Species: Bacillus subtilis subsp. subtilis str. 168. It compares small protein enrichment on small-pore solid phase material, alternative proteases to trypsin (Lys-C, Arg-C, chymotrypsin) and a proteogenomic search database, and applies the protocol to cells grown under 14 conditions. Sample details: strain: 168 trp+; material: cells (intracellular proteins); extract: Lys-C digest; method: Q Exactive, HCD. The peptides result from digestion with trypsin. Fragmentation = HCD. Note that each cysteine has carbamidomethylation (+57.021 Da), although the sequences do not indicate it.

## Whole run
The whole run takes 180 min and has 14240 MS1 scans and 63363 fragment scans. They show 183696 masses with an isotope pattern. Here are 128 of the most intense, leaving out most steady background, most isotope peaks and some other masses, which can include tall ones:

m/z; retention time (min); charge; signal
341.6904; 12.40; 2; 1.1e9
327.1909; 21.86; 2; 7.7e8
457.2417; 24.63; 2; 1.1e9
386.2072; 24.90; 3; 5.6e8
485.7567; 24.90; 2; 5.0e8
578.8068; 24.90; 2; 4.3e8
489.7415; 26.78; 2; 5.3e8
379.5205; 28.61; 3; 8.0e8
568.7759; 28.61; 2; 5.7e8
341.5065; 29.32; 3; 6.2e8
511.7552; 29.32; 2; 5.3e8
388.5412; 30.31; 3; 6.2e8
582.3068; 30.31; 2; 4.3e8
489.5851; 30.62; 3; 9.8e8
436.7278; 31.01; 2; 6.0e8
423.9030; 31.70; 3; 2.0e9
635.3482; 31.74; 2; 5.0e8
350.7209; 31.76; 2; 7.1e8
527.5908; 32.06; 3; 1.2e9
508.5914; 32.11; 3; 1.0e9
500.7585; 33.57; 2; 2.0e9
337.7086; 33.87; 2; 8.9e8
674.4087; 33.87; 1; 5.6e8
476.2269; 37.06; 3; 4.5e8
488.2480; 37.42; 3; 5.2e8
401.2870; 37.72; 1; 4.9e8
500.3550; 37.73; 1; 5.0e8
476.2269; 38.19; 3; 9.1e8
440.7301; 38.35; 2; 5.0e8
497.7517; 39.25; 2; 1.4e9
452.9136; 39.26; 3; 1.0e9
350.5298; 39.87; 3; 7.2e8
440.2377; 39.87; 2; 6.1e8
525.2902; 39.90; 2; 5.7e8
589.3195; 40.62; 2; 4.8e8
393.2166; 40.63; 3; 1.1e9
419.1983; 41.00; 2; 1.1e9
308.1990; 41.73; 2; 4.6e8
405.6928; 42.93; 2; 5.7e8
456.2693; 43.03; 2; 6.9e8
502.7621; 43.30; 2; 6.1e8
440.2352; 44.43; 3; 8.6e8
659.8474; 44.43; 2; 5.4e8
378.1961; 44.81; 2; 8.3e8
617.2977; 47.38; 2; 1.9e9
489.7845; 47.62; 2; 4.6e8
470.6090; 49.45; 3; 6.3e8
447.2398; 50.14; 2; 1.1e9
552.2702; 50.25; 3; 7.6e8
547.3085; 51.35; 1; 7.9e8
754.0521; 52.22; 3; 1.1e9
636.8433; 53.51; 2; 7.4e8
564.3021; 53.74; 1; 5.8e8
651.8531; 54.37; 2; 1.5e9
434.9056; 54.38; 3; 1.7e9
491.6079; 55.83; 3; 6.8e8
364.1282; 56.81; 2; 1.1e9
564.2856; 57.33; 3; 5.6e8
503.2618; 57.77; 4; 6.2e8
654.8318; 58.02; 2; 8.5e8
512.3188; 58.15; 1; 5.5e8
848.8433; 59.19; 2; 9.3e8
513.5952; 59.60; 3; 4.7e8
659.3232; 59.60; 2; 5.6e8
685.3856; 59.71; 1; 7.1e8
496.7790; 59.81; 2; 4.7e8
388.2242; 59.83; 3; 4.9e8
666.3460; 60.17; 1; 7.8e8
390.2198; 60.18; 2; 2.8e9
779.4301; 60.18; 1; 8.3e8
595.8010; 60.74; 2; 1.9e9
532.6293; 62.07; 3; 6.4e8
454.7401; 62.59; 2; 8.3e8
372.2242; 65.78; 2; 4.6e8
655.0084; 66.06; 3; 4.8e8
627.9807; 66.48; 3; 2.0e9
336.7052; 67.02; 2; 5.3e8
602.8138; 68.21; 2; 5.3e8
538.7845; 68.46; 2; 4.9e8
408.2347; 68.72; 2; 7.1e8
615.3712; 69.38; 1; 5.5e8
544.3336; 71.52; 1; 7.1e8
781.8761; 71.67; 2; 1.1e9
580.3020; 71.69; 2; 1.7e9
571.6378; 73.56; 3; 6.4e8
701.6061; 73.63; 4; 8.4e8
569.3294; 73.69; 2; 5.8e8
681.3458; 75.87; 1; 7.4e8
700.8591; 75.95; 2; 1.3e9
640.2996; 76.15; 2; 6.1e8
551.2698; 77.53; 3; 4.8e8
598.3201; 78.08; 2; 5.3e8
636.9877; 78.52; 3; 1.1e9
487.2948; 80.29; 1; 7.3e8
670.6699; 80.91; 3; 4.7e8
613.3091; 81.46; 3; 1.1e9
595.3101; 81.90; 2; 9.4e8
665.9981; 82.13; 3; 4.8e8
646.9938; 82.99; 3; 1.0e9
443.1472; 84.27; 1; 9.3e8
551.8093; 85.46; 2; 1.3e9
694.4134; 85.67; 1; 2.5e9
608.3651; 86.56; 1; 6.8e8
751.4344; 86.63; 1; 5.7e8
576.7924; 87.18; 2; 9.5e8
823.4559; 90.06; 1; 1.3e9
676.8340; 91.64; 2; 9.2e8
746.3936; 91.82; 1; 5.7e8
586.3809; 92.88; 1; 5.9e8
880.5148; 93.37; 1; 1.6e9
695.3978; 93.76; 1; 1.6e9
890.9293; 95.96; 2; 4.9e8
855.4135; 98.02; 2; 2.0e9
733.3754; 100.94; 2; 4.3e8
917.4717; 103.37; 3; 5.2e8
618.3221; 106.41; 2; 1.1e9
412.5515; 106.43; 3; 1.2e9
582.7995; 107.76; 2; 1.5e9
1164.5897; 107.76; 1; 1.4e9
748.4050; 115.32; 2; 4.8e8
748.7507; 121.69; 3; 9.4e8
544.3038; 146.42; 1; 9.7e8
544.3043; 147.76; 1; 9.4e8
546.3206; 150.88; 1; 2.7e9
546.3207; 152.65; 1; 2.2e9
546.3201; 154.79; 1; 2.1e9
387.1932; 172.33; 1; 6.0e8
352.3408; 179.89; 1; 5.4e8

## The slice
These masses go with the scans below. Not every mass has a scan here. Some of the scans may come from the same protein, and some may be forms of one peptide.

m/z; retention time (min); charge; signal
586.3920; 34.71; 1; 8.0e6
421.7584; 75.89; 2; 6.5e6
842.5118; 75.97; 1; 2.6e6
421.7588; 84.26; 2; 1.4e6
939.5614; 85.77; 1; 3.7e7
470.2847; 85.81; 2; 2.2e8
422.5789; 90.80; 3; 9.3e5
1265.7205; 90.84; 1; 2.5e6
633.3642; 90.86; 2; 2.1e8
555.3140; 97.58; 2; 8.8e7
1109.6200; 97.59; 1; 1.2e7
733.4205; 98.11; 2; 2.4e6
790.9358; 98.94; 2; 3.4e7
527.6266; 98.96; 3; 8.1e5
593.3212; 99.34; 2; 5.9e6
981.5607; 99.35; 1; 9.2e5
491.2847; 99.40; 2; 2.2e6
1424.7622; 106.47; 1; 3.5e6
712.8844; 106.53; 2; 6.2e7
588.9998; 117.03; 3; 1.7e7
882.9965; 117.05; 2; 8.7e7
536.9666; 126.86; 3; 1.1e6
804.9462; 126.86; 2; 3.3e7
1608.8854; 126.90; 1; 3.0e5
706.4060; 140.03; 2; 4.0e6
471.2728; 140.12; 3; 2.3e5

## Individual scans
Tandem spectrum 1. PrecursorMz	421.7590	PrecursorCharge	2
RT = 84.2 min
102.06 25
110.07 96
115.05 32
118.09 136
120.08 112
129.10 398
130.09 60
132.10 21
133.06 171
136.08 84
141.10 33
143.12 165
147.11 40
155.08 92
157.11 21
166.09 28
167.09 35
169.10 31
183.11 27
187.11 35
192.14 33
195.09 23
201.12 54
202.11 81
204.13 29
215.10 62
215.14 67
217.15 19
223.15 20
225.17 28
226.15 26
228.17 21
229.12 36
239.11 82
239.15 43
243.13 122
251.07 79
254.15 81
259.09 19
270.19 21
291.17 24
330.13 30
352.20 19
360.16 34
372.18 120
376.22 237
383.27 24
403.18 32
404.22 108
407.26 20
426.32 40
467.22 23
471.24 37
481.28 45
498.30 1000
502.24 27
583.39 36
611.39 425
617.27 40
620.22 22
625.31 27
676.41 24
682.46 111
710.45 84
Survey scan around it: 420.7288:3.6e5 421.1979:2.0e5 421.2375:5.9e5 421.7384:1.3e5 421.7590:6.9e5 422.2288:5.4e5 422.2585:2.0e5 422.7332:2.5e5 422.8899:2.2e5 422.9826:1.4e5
Ions assigned:
- y1, 133.06
- b2, 270.19
- b3, 383.27
- b4, 498.30
- b5, 611.39
- b6, 710.45
- y1-18, 115.05
- y2-17, 215.10
- b4-17, 481.28
- a5, 583.39
- a6, 682.46
Hits:
- RLIDIVN - 95%

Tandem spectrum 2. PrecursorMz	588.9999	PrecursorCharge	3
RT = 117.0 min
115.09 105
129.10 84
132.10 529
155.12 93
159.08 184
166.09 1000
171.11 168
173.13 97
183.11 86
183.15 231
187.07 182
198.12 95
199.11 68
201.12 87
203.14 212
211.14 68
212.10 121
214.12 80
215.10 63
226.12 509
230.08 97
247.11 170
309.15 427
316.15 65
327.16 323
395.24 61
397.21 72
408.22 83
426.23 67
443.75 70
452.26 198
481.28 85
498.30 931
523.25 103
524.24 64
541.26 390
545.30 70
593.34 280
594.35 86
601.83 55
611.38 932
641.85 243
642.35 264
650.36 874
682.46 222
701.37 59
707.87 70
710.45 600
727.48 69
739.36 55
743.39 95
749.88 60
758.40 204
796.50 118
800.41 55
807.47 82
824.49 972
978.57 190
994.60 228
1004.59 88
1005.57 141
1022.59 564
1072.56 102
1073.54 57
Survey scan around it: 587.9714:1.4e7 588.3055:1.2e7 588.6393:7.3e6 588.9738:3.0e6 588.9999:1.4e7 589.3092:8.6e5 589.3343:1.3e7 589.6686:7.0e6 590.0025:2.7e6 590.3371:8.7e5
Against scan 1, this peptide measures about 922.47 Da heavier. Recurring here: that scan's b4, b5 and b6.
Ions assigned:
- y1, 132.10
- y2, 203.14
- y7, 743.39
- b4, 498.30
- b5, 611.38
- b6, 710.45
- b7, 824.49
- b9, 1022.59
- b4-17, 481.28
- b5-17, 594.35
- b7-17, 807.47
- b9-18, 1004.59
- b9-17, 1005.57
- a6, 682.46
- a7, 796.50
- a9, 994.60
- internal TPQ-18, 309.15
- internal TVD, 316.15
- internal TPQ, 327.16
- internal PQTV, 426.23
- internal PQTVD, 541.26
Hits:
- RLIDIVNPTPQTVDAL - 90%

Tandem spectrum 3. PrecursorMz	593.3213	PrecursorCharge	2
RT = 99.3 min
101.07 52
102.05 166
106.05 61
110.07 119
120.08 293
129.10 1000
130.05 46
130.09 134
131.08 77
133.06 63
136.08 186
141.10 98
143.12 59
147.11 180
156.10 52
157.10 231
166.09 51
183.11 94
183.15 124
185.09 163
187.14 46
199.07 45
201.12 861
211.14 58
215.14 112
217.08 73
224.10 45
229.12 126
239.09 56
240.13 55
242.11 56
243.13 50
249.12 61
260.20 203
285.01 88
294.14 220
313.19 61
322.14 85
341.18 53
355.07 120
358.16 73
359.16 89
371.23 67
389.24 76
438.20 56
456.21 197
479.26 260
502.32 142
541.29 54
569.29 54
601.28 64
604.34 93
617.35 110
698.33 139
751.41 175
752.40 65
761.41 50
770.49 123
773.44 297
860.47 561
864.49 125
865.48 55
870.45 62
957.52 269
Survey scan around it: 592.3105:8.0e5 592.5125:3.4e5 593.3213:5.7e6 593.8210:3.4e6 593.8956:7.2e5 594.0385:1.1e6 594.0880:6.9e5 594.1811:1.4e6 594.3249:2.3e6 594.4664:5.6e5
Ions assigned:
- y1, 147.11
- y2, 260.20
- y3, 389.24
- y4, 502.32
- y5, 617.35
- y7, 773.44
- y8, 860.47
- y9, 957.52
- y9^2+, 479.26
- b2, 229.12
- b6, 569.29
- y1-18, 129.10
- y1-17, 130.09
- y3-18, 371.23
- a2, 201.12
- a6, 541.29
- internal PSG-18, 224.10
- internal PSG, 242.11
- internal PSGV, 341.18
- internal DIE, 358.16
- internal SGVD, 359.16
- internal PSGVD, 456.21
- E immonium, 102.05
Hits:
- DLPSGVDIEIK - 99%

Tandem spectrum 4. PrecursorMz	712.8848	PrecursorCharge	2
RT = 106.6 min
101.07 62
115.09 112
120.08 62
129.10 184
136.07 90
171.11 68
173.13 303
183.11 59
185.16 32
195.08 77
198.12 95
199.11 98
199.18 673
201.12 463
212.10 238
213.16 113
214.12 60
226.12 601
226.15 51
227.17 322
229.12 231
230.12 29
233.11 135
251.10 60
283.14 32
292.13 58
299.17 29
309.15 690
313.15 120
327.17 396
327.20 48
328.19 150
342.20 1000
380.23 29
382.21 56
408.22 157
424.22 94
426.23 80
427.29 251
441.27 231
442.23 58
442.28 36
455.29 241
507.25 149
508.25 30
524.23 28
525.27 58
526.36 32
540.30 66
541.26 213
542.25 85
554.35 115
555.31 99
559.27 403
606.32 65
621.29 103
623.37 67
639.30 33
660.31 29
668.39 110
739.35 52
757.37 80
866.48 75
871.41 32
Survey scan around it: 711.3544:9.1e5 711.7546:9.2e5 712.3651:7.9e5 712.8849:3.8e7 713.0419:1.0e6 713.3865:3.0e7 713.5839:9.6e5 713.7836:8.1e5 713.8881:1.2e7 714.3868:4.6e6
Ions assigned:
- y2, 233.11
- y5, 559.27
- y6, 660.31
- y7, 757.37
- y8, 871.41
- b2, 227.17
- b3, 342.20
- b4, 455.29
- b5, 554.35
- b6, 668.39
- b8, 866.48
- y5-18, 541.26
- y5-17, 542.25
- y7-18, 739.35
- a2, 199.18
- a4, 427.29
- a5, 526.36
- internal TPQ-18, 309.15
- internal NPT, 313.15
- internal TPQ, 327.17
- internal IVN, 327.20
- internal DIV, 328.19
- internal PTPQ, 424.22
- internal PQTV, 426.23
- internal IDIV, 441.27
- internal DIVN, 442.23
- internal PTPQT, 525.27
- Q immonium, 101.07
Hits:
- LIDIVNPTPQTVD - 99%

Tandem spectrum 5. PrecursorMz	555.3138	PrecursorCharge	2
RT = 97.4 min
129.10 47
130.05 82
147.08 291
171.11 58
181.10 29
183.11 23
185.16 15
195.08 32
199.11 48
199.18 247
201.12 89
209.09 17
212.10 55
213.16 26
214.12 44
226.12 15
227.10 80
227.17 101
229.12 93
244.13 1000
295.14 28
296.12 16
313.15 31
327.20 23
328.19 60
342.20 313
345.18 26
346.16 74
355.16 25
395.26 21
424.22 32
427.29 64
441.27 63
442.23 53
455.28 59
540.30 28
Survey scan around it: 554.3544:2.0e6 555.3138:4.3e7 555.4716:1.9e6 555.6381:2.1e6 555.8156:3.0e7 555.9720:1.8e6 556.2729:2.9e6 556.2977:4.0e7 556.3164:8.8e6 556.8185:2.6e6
Compared with scan 4, this peptide measures about 315.14 Da lighter. Recurring here: that scan's b2, b3 and b4. Moved by the same mass: that scan's y5 to 244.13 (y2 here), y6 to 345.18 (y3 here), y7 to 442.23 (y4 here).
Ions assigned:
- y1, 147.08
- y2, 244.13
- y3, 345.18
- y4, 442.23
- b2, 227.17
- b3, 342.20
- b4, 455.28
- y1-17, 130.05
- y2-18, 226.12
- y2-17, 227.10
- y4-18, 424.22
- a2, 199.18
- a4, 427.29
- internal PT-28, 171.11
- internal PT-18, 181.10
- internal IV-28, 185.16
- internal PT, 199.11
- internal ID-28, 201.12
- internal NP, 212.10
- internal IV, 213.16
- internal VN, 214.12
- internal ID, 229.12
- internal NPT-18, 295.14
- internal NPT, 313.15
- internal IVN, 327.20
- internal DIV, 328.19
- internal IDIV, 441.27
Hits:
- LIDIVNPTPQ - 99%

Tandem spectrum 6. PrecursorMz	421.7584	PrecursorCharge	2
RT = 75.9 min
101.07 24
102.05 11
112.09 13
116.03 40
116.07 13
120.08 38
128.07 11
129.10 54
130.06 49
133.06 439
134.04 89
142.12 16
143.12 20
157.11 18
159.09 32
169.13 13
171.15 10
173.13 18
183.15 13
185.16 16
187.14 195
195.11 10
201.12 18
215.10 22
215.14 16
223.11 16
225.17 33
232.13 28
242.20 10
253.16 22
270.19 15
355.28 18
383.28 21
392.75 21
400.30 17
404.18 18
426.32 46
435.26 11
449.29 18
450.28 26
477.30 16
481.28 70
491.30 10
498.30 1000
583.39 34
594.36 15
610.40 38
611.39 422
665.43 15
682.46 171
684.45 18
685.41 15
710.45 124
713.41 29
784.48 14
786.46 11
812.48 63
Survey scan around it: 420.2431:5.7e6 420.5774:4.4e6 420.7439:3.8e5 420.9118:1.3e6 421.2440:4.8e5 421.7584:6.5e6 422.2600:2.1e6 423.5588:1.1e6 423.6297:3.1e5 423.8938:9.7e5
The same precursor as scan 1, but 8 min earlier. The peaks in common include scan 1's b2, b3, b4, b5, b6 and y1.
Ions assigned:
- y1, 133.06
- y2, 232.13
- b2, 270.19
- b3, 383.28
- b4, 498.30
- b5, 611.39
- b6, 710.45
- y1-17, 116.03
- y2-17, 215.10
- b2-17, 253.16
- b4-17, 481.28
- b5-17, 594.36
- a2, 242.20
- a3, 355.28
- a5, 583.39
- a6, 682.46
- R-17 immonium, 112.09
Hits:
- RLIDIVN - 98%

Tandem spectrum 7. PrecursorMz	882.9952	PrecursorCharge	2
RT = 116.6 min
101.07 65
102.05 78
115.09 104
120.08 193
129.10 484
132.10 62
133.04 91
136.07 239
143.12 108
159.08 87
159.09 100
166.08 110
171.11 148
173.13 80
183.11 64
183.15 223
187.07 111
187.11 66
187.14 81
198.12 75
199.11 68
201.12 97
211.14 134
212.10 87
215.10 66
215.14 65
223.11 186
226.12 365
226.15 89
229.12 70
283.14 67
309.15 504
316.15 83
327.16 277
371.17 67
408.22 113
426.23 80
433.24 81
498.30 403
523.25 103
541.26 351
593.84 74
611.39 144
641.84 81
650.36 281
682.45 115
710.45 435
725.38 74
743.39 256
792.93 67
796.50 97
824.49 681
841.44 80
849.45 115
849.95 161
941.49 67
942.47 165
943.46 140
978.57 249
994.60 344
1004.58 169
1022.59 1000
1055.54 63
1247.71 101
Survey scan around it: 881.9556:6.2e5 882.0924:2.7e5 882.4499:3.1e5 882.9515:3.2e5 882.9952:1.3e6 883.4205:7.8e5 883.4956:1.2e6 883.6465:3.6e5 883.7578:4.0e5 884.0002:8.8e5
Same neutral mass as scan 2, in a different charge state and at about the same time. Shared peaks include scan 2's b4, b5, b6, b7, b9, y1 and y7.
Ions assigned:
- y1, 132.10
- y7, 743.39
- y9, 941.49
- y10, 1055.54
- b4, 498.30
- b5, 611.39
- b6, 710.45
- b7, 824.49
- b9, 1022.59
- b11, 1247.71
- y7-18, 725.38
- b9-18, 1004.58
- a6, 682.45
- a7, 796.50
- a9, 994.60
- internal TPQ-18, 309.15
- internal TVD, 316.15
- internal TPQ, 327.16
- internal PQTV, 426.23
- internal PQTVD, 541.26
- Q immonium, 101.07
Hits:
- RLIDIVNPTPQTVDAL - 90%

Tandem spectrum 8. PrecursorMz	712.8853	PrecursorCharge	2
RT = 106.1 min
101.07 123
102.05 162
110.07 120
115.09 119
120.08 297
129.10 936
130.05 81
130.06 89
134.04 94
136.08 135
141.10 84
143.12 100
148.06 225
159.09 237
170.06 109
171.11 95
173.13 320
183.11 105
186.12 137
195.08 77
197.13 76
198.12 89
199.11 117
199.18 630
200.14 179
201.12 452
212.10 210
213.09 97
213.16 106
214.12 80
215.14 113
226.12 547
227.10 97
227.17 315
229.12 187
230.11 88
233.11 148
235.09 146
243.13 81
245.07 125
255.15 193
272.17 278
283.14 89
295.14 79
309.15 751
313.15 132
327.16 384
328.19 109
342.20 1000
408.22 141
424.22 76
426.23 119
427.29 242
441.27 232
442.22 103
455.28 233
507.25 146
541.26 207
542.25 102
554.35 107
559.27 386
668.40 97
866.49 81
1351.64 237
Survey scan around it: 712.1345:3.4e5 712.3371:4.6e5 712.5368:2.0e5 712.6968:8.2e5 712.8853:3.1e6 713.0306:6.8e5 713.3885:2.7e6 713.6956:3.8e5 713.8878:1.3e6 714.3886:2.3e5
The same precursor as scan 4. Shared peaks include that scan's b2, b3, b4, b5, b6, b8, y2 and y5.
Ions assigned:
- y1, 134.04
- y2, 233.11
- y5, 559.27
- b2, 227.17
- b3, 342.20
- b4, 455.28
- b5, 554.35
- b6, 668.40
- b8, 866.49
- y5-18, 541.26
- y5-17, 542.25
- a2, 199.18
- a4, 427.29
- internal NPT-18, 295.14
- internal TPQ-18, 309.15
- internal NPT, 313.15
- internal TPQ, 327.16
- internal DIV, 328.19
- internal PTPQ, 424.22
- internal PQTV, 426.23
- internal IDIV, 441.27
- Q immonium, 101.07
Hits:
- LIDIVNPTPQTVD - 99%

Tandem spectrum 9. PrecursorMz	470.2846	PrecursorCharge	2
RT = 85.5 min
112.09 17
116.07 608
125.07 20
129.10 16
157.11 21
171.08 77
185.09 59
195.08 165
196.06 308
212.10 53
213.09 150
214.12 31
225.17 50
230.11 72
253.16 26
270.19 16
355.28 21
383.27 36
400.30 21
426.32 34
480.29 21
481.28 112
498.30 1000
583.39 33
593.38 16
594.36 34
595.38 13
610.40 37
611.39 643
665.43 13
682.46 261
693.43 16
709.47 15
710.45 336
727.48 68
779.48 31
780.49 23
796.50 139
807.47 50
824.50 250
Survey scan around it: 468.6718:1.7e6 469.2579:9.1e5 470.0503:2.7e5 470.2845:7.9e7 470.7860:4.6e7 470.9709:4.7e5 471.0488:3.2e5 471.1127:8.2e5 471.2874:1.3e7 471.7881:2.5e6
Against scan 1, the neutral mass is about 97.05 Da heavier. The peaks in common include that scan's b2, b3, b4, b5 and b6. Moved by the same mass: scan 1's y1 to 230.11 (y2 here).
Ions assigned:
- y1, 116.07
- y2, 230.11
- b2, 270.19
- b3, 383.27
- b4, 498.30
- b5, 611.39
- b6, 710.45
- b7, 824.50
- y2-18, 212.10
- y2-17, 213.09
- b2-17, 253.16
- b4-18, 480.29
- b4-17, 481.28
- b5-18, 593.38
- b5-17, 594.36
- b6-17, 693.43
- b7-17, 807.47
- a3, 355.28
- a5, 583.39
- a6, 682.46
- a7, 796.50
- internal VN, 214.12
- R-17 immonium, 112.09
Hits:
- RLIDIVNP - 99%

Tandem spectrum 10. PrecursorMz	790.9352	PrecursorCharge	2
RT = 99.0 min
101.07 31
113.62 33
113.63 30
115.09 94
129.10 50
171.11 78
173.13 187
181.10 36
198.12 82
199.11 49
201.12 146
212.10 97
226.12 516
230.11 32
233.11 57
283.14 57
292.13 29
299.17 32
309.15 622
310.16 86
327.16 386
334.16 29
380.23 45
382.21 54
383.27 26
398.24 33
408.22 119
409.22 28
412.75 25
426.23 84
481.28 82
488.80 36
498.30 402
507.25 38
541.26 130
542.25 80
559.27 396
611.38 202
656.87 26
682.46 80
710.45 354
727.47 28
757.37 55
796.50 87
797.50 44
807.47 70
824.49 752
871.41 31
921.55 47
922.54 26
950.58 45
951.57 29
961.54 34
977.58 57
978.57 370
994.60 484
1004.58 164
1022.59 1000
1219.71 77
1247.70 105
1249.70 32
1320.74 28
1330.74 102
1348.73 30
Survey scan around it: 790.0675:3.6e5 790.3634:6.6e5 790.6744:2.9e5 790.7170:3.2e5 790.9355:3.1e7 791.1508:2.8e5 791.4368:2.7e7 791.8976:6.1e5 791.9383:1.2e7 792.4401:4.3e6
Compared with scan 8, this peptide measures about 156.10 Da heavier. The peaks in common include scan 8's y2 and y5. Moved by the same mass: that scan's b2 to 383.27 (b3 here), b3 to 498.30 (b4 here), b4 to 611.38 (b5 here), b5 to 710.45 (b6 here), b6 to 824.49 (b7 here).
Ions assigned:
- y2, 233.11
- y3, 334.16
- y5, 559.27
- y7, 757.37
- y8, 871.41
- b3, 383.27
- b4, 498.30
- b5, 611.38
- b6, 710.45
- b7, 824.49
- b7^2+, 412.75
- b8, 921.55
- b9, 1022.59
- b11, 1247.70
- y5-18, 541.26
- y5-17, 542.25
- b4-17, 481.28
- b7-17, 807.47
- b9-18, 1004.58
- b12-18, 1330.74
- a6, 682.46
- a7, 796.50
- a9, 994.60
- a11, 1219.71
- internal PT-28, 171.11
- internal TV-28, 173.13
- internal PT-18, 181.10
- internal PQ-28, 198.12
- internal PT, 199.11
- internal TV, 201.12
- internal NP, 212.10
- internal PQ, 226.12
- internal QT, 230.11
- internal TPQ-18, 309.15
- internal TPQ, 327.16
- internal PQTV, 426.23
- Q immonium, 101.07
Hits:
- RLIDIVNPTPQTVD - 99%

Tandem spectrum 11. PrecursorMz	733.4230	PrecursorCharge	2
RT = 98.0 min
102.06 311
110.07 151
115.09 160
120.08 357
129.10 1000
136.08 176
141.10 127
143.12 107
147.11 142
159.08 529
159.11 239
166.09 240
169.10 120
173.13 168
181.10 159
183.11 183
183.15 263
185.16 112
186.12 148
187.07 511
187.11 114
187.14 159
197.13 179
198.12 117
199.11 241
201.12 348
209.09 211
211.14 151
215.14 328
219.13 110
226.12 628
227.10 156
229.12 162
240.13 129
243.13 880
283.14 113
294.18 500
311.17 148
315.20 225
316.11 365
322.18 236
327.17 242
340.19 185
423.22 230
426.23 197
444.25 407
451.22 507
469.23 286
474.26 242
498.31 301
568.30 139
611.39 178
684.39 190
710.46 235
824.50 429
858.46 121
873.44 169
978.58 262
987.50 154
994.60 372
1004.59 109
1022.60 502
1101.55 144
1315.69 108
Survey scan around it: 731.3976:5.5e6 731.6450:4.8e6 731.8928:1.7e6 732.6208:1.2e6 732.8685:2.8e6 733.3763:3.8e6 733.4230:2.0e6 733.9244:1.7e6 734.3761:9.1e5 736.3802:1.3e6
Against scan 10, the neutral mass is about 115.02 Da lighter. The peaks in common include that scan's b4, b5, b6, b7 and b9. Moved by the same mass: that scan's y3 to 219.13 (y2 here), y5 to 444.25 (y4 here).
Ions assigned:
- y2, 219.13
- y4, 444.25
- b4, 498.31
- b5, 611.39
- b6, 710.46
- b7, 824.50
- b9, 1022.60
- y2-18, 201.12
- y4-18, 426.23
- b9-18, 1004.59
- a9, 994.60
Hits:
- RLIDIVNPTPQTV - 99%

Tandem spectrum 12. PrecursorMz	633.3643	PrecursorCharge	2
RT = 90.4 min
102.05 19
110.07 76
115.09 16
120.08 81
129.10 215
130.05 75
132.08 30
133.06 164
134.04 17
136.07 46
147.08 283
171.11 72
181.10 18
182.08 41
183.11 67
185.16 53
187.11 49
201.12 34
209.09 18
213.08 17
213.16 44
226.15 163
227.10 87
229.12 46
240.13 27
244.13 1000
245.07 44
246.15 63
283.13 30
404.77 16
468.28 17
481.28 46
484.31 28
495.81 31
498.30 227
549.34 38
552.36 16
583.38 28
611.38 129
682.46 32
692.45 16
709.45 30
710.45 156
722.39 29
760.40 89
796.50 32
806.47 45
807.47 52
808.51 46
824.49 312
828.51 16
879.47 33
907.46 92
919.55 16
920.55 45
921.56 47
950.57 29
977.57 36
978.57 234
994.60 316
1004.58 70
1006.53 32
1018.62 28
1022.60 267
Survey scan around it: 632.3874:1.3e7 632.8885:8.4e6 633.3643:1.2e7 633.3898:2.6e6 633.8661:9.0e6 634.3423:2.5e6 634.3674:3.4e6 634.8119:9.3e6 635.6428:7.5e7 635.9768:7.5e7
Against scan 5, this peptide measures about 156.10 Da heavier. Shared peaks include scan 5's y1 and y2. Moved by the same mass: scan 5's b3 to 498.30 (b4 here), b4 to 611.38 (b5 here).
Ions assigned:
- y1, 147.08
- y2, 244.13
- b4, 498.30
- b5, 611.38
- b6, 710.45
- b7, 824.49
- b9, 1022.60
- y1-17, 130.05
- y2-17, 227.10
- b4-17, 481.28
- b6-18, 692.45
- b7-17, 807.47
- b9-18, 1004.58
- a6, 682.46
- a7, 796.50
- a9, 994.60
- internal IV-28, 185.16
- internal ID-28, 201.12
- internal IV, 213.16
- internal ID, 229.12
Hits:
- RLIDIVNPTPQ - 99%

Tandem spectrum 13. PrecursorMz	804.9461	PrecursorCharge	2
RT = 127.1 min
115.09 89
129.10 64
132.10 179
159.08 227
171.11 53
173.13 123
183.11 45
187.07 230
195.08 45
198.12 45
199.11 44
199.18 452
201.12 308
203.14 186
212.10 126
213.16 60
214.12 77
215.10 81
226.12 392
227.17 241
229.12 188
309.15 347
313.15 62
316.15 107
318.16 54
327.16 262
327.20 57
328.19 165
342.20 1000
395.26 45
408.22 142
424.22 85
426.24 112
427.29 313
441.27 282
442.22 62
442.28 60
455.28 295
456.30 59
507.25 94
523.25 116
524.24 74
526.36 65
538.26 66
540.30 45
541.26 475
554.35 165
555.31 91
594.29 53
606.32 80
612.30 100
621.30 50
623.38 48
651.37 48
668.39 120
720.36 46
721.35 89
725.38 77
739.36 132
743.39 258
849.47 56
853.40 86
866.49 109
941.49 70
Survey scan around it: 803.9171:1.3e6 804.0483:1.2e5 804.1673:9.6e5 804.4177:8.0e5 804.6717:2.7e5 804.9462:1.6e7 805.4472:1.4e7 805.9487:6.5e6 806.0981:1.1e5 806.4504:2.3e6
Compared with scan 7, this peptide measures about 156.10 Da lighter. The peaks in common include scan 7's y1, y7 and y9. Shifted by that mass: scan 7's b4 to 342.20 (b3 here), b5 to 455.28 (b4 here), b6 to 554.35 (b5 here), b7 to 668.39 (b6 here), b9 to 866.49 (b8 here).
Ions assigned:
- y1, 132.10
- y2, 203.14
- y3, 318.16
- y7, 743.39
- y9, 941.49
- b2, 227.17
- b3, 342.20
- b4, 455.28
- b5, 554.35
- b6, 668.39
- b8, 866.49
- y7-18, 725.38
- b6-17, 651.37
- b8-17, 849.47
- a2, 199.18
- a4, 427.29
- a5, 526.36
- internal TPQ-18, 309.15
- internal NPT, 313.15
- internal TVD, 316.15
- internal TPQ, 327.16
- internal IVN, 327.20
- internal DIV, 328.19
- internal PTPQ, 424.22
- internal PQTV, 426.24
- internal IDIV, 441.27
- internal PQTVD, 541.26
- internal PQTVDA, 612.30
Hits:
- LIDIVNPTPQTVDAL - 99%

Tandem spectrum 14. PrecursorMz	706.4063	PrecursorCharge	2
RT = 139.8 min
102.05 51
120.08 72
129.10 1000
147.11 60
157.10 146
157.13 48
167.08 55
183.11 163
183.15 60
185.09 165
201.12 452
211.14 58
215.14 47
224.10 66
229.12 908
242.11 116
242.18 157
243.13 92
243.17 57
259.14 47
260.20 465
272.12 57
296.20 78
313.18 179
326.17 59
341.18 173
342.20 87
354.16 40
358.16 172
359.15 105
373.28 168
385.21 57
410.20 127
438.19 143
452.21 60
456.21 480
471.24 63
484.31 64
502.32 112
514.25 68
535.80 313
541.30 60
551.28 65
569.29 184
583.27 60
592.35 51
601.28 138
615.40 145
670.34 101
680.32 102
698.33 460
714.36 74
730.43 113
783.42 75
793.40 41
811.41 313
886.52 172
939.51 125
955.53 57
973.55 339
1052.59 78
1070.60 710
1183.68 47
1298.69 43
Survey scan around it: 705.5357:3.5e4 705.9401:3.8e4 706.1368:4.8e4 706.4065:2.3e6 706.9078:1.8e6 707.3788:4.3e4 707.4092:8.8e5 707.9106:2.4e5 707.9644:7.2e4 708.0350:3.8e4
Against scan 3, this peptide measures about 226.17 Da heavier. Moved by the same mass, divided by the ion's charge: scan 3's y1 to 373.28 (y3 here), y3 to 615.40 (y5 here), y9 to 1183.68 (y11 here), y9^2+ to 592.35 (y11^2+ here).
Ions assigned:
- y2, 260.20
- y3, 373.28
- y4, 502.32
- y5, 615.40
- y6, 730.43
- y8, 886.52
- y9, 973.55
- y10, 1070.60
- y10^2+, 535.80
- y11, 1183.68
- y11^2+, 592.35
- b2, 229.12
- b3, 342.20
- y2-18, 242.18
- y2-17, 243.17
- y4-18, 484.31
- y9-18, 955.53
- y10-18, 1052.59
- a2, 201.12
- internal GV-28, 129.10
- internal GV, 157.10
- internal PS-18, 167.08
- internal LP-28, 183.15
- internal PS, 185.09
- internal LP, 211.14
- internal IE-28, 215.14
- internal PSG-18, 224.10
- internal PSG, 242.11
- internal IE, 243.13
- internal GVD, 272.12
- internal DLP, 326.17
- internal PSGV, 341.18
- internal DIE, 358.16
- internal SGVD, 359.15
- internal GVDI, 385.21
- internal PSGVD, 456.21
- internal DIEI, 471.24
- internal PSGVDI, 569.29
- E immonium, 102.05
Hits:
- LDLPSGVDIEIKL - 99%

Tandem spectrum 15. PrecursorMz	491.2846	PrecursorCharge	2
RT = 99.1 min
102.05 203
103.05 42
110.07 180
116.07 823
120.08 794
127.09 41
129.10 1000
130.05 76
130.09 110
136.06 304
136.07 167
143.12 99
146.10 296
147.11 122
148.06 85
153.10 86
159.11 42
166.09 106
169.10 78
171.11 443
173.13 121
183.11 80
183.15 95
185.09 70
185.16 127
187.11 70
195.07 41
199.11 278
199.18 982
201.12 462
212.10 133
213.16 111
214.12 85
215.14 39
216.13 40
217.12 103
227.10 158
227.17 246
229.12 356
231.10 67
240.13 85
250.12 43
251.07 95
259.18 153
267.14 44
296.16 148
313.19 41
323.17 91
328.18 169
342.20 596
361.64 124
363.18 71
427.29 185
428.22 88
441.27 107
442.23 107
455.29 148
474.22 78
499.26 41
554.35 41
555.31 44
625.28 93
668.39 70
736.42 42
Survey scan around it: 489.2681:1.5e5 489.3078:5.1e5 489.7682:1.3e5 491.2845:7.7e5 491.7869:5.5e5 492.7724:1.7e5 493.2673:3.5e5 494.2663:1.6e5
Relative to scan 5, this peptide measures about 128.06 Da lighter. Shared peaks include scan 5's b2, b3 and b4. Shifted by that mass: scan 5's y2 to 116.07 (y1 here), y3 to 217.12 (y2 here).
Ions assigned:
- y1, 116.07
- y2, 217.12
- b2, 227.17
- b3, 342.20
- b4, 455.29
- b5, 554.35
- b6, 668.39
- y2-18, 199.11
- y3-18, 296.16
- a2, 199.18
- a4, 427.29
- internal DIV, 328.18
- internal IDIV, 441.27
- internal DIVN, 442.23
Hits:
- LIDIVNPTP - 99%

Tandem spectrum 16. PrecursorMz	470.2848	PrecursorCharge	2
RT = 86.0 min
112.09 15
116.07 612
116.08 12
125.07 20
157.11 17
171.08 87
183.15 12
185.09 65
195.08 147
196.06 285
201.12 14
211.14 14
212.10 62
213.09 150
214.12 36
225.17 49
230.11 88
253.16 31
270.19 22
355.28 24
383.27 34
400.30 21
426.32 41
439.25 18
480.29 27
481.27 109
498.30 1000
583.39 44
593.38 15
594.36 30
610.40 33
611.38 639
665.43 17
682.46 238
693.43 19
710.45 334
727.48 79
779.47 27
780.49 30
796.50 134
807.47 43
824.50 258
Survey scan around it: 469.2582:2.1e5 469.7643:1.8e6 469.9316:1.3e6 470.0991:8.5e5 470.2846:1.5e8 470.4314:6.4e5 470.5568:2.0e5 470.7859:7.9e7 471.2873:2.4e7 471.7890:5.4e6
Same precursor as scan 9. The peaks in common include scan 9's b2, b3, b4, b5, b6, b7, y1 and y2.
Ions assigned:
- y1, 116.07
- y2, 230.11
- b2, 270.19
- b3, 383.27
- b4, 498.30
- b5, 611.38
- b6, 710.45
- b7, 824.50
- y2-18, 212.10
- y2-17, 213.09
- b2-17, 253.16
- b4-18, 480.29
- b4-17, 481.27
- b5-18, 593.38
- b5-17, 594.36
- b6-17, 693.43
- b7-17, 807.47
- a3, 355.28
- a5, 583.39
- a6, 682.46
- a7, 796.50
- internal VN, 214.12
- R-17 immonium, 112.09
Hits:
- RLIDIVNP - 99%

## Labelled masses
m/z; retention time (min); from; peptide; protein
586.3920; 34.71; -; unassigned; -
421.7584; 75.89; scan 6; RLIDIVN; rpsJ
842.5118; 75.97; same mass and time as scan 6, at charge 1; RLIDIVN; rpsJ
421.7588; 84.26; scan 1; RLIDIVN; rpsJ
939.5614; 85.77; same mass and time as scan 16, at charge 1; RLIDIVNP; rpsJ
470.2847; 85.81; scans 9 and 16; RLIDIVNP; rpsJ
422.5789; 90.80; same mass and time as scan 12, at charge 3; RLIDIVNPTPQ; rpsJ
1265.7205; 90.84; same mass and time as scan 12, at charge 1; RLIDIVNPTPQ; rpsJ
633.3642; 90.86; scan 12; RLIDIVNPTPQ; rpsJ
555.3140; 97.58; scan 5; LIDIVNPTPQ; rpsJ
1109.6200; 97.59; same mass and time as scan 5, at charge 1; LIDIVNPTPQ; rpsJ
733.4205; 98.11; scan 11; RLIDIVNPTPQTV; rpsJ
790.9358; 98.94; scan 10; RLIDIVNPTPQTVD; rpsJ
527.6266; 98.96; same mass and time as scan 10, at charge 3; RLIDIVNPTPQTVD; rpsJ
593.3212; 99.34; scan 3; DLPSGVDIEIK; rpsJ
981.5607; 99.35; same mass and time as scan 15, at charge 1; LIDIVNPTP; rpsJ
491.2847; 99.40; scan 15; LIDIVNPTP; rpsJ
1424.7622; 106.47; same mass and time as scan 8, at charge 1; LIDIVNPTPQTVD; rpsJ
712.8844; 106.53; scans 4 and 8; LIDIVNPTPQTVD; rpsJ
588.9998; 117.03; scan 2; RLIDIVNPTPQTVDAL; rpsJ
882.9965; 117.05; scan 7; RLIDIVNPTPQTVDAL; rpsJ
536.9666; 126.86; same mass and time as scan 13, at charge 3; LIDIVNPTPQTVDAL; rpsJ
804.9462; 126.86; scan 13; LIDIVNPTPQTVDAL; rpsJ
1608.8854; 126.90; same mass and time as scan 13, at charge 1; LIDIVNPTPQTVDAL; rpsJ
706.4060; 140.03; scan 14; LDLPSGVDIEIKL; rpsJ
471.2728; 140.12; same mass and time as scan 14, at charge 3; LDLPSGVDIEIKL; rpsJ

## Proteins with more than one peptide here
- Scans 1, 2, 3, 4, 5, 6, 7, 8, 9, 10, 11, 12, 13, 14, 15 and 16: 12 peptides of Small ribosomal subunit protein uS10 (rpsJ, P21471). These scans cover residues 72-87 and 90-102 of its 102 residues.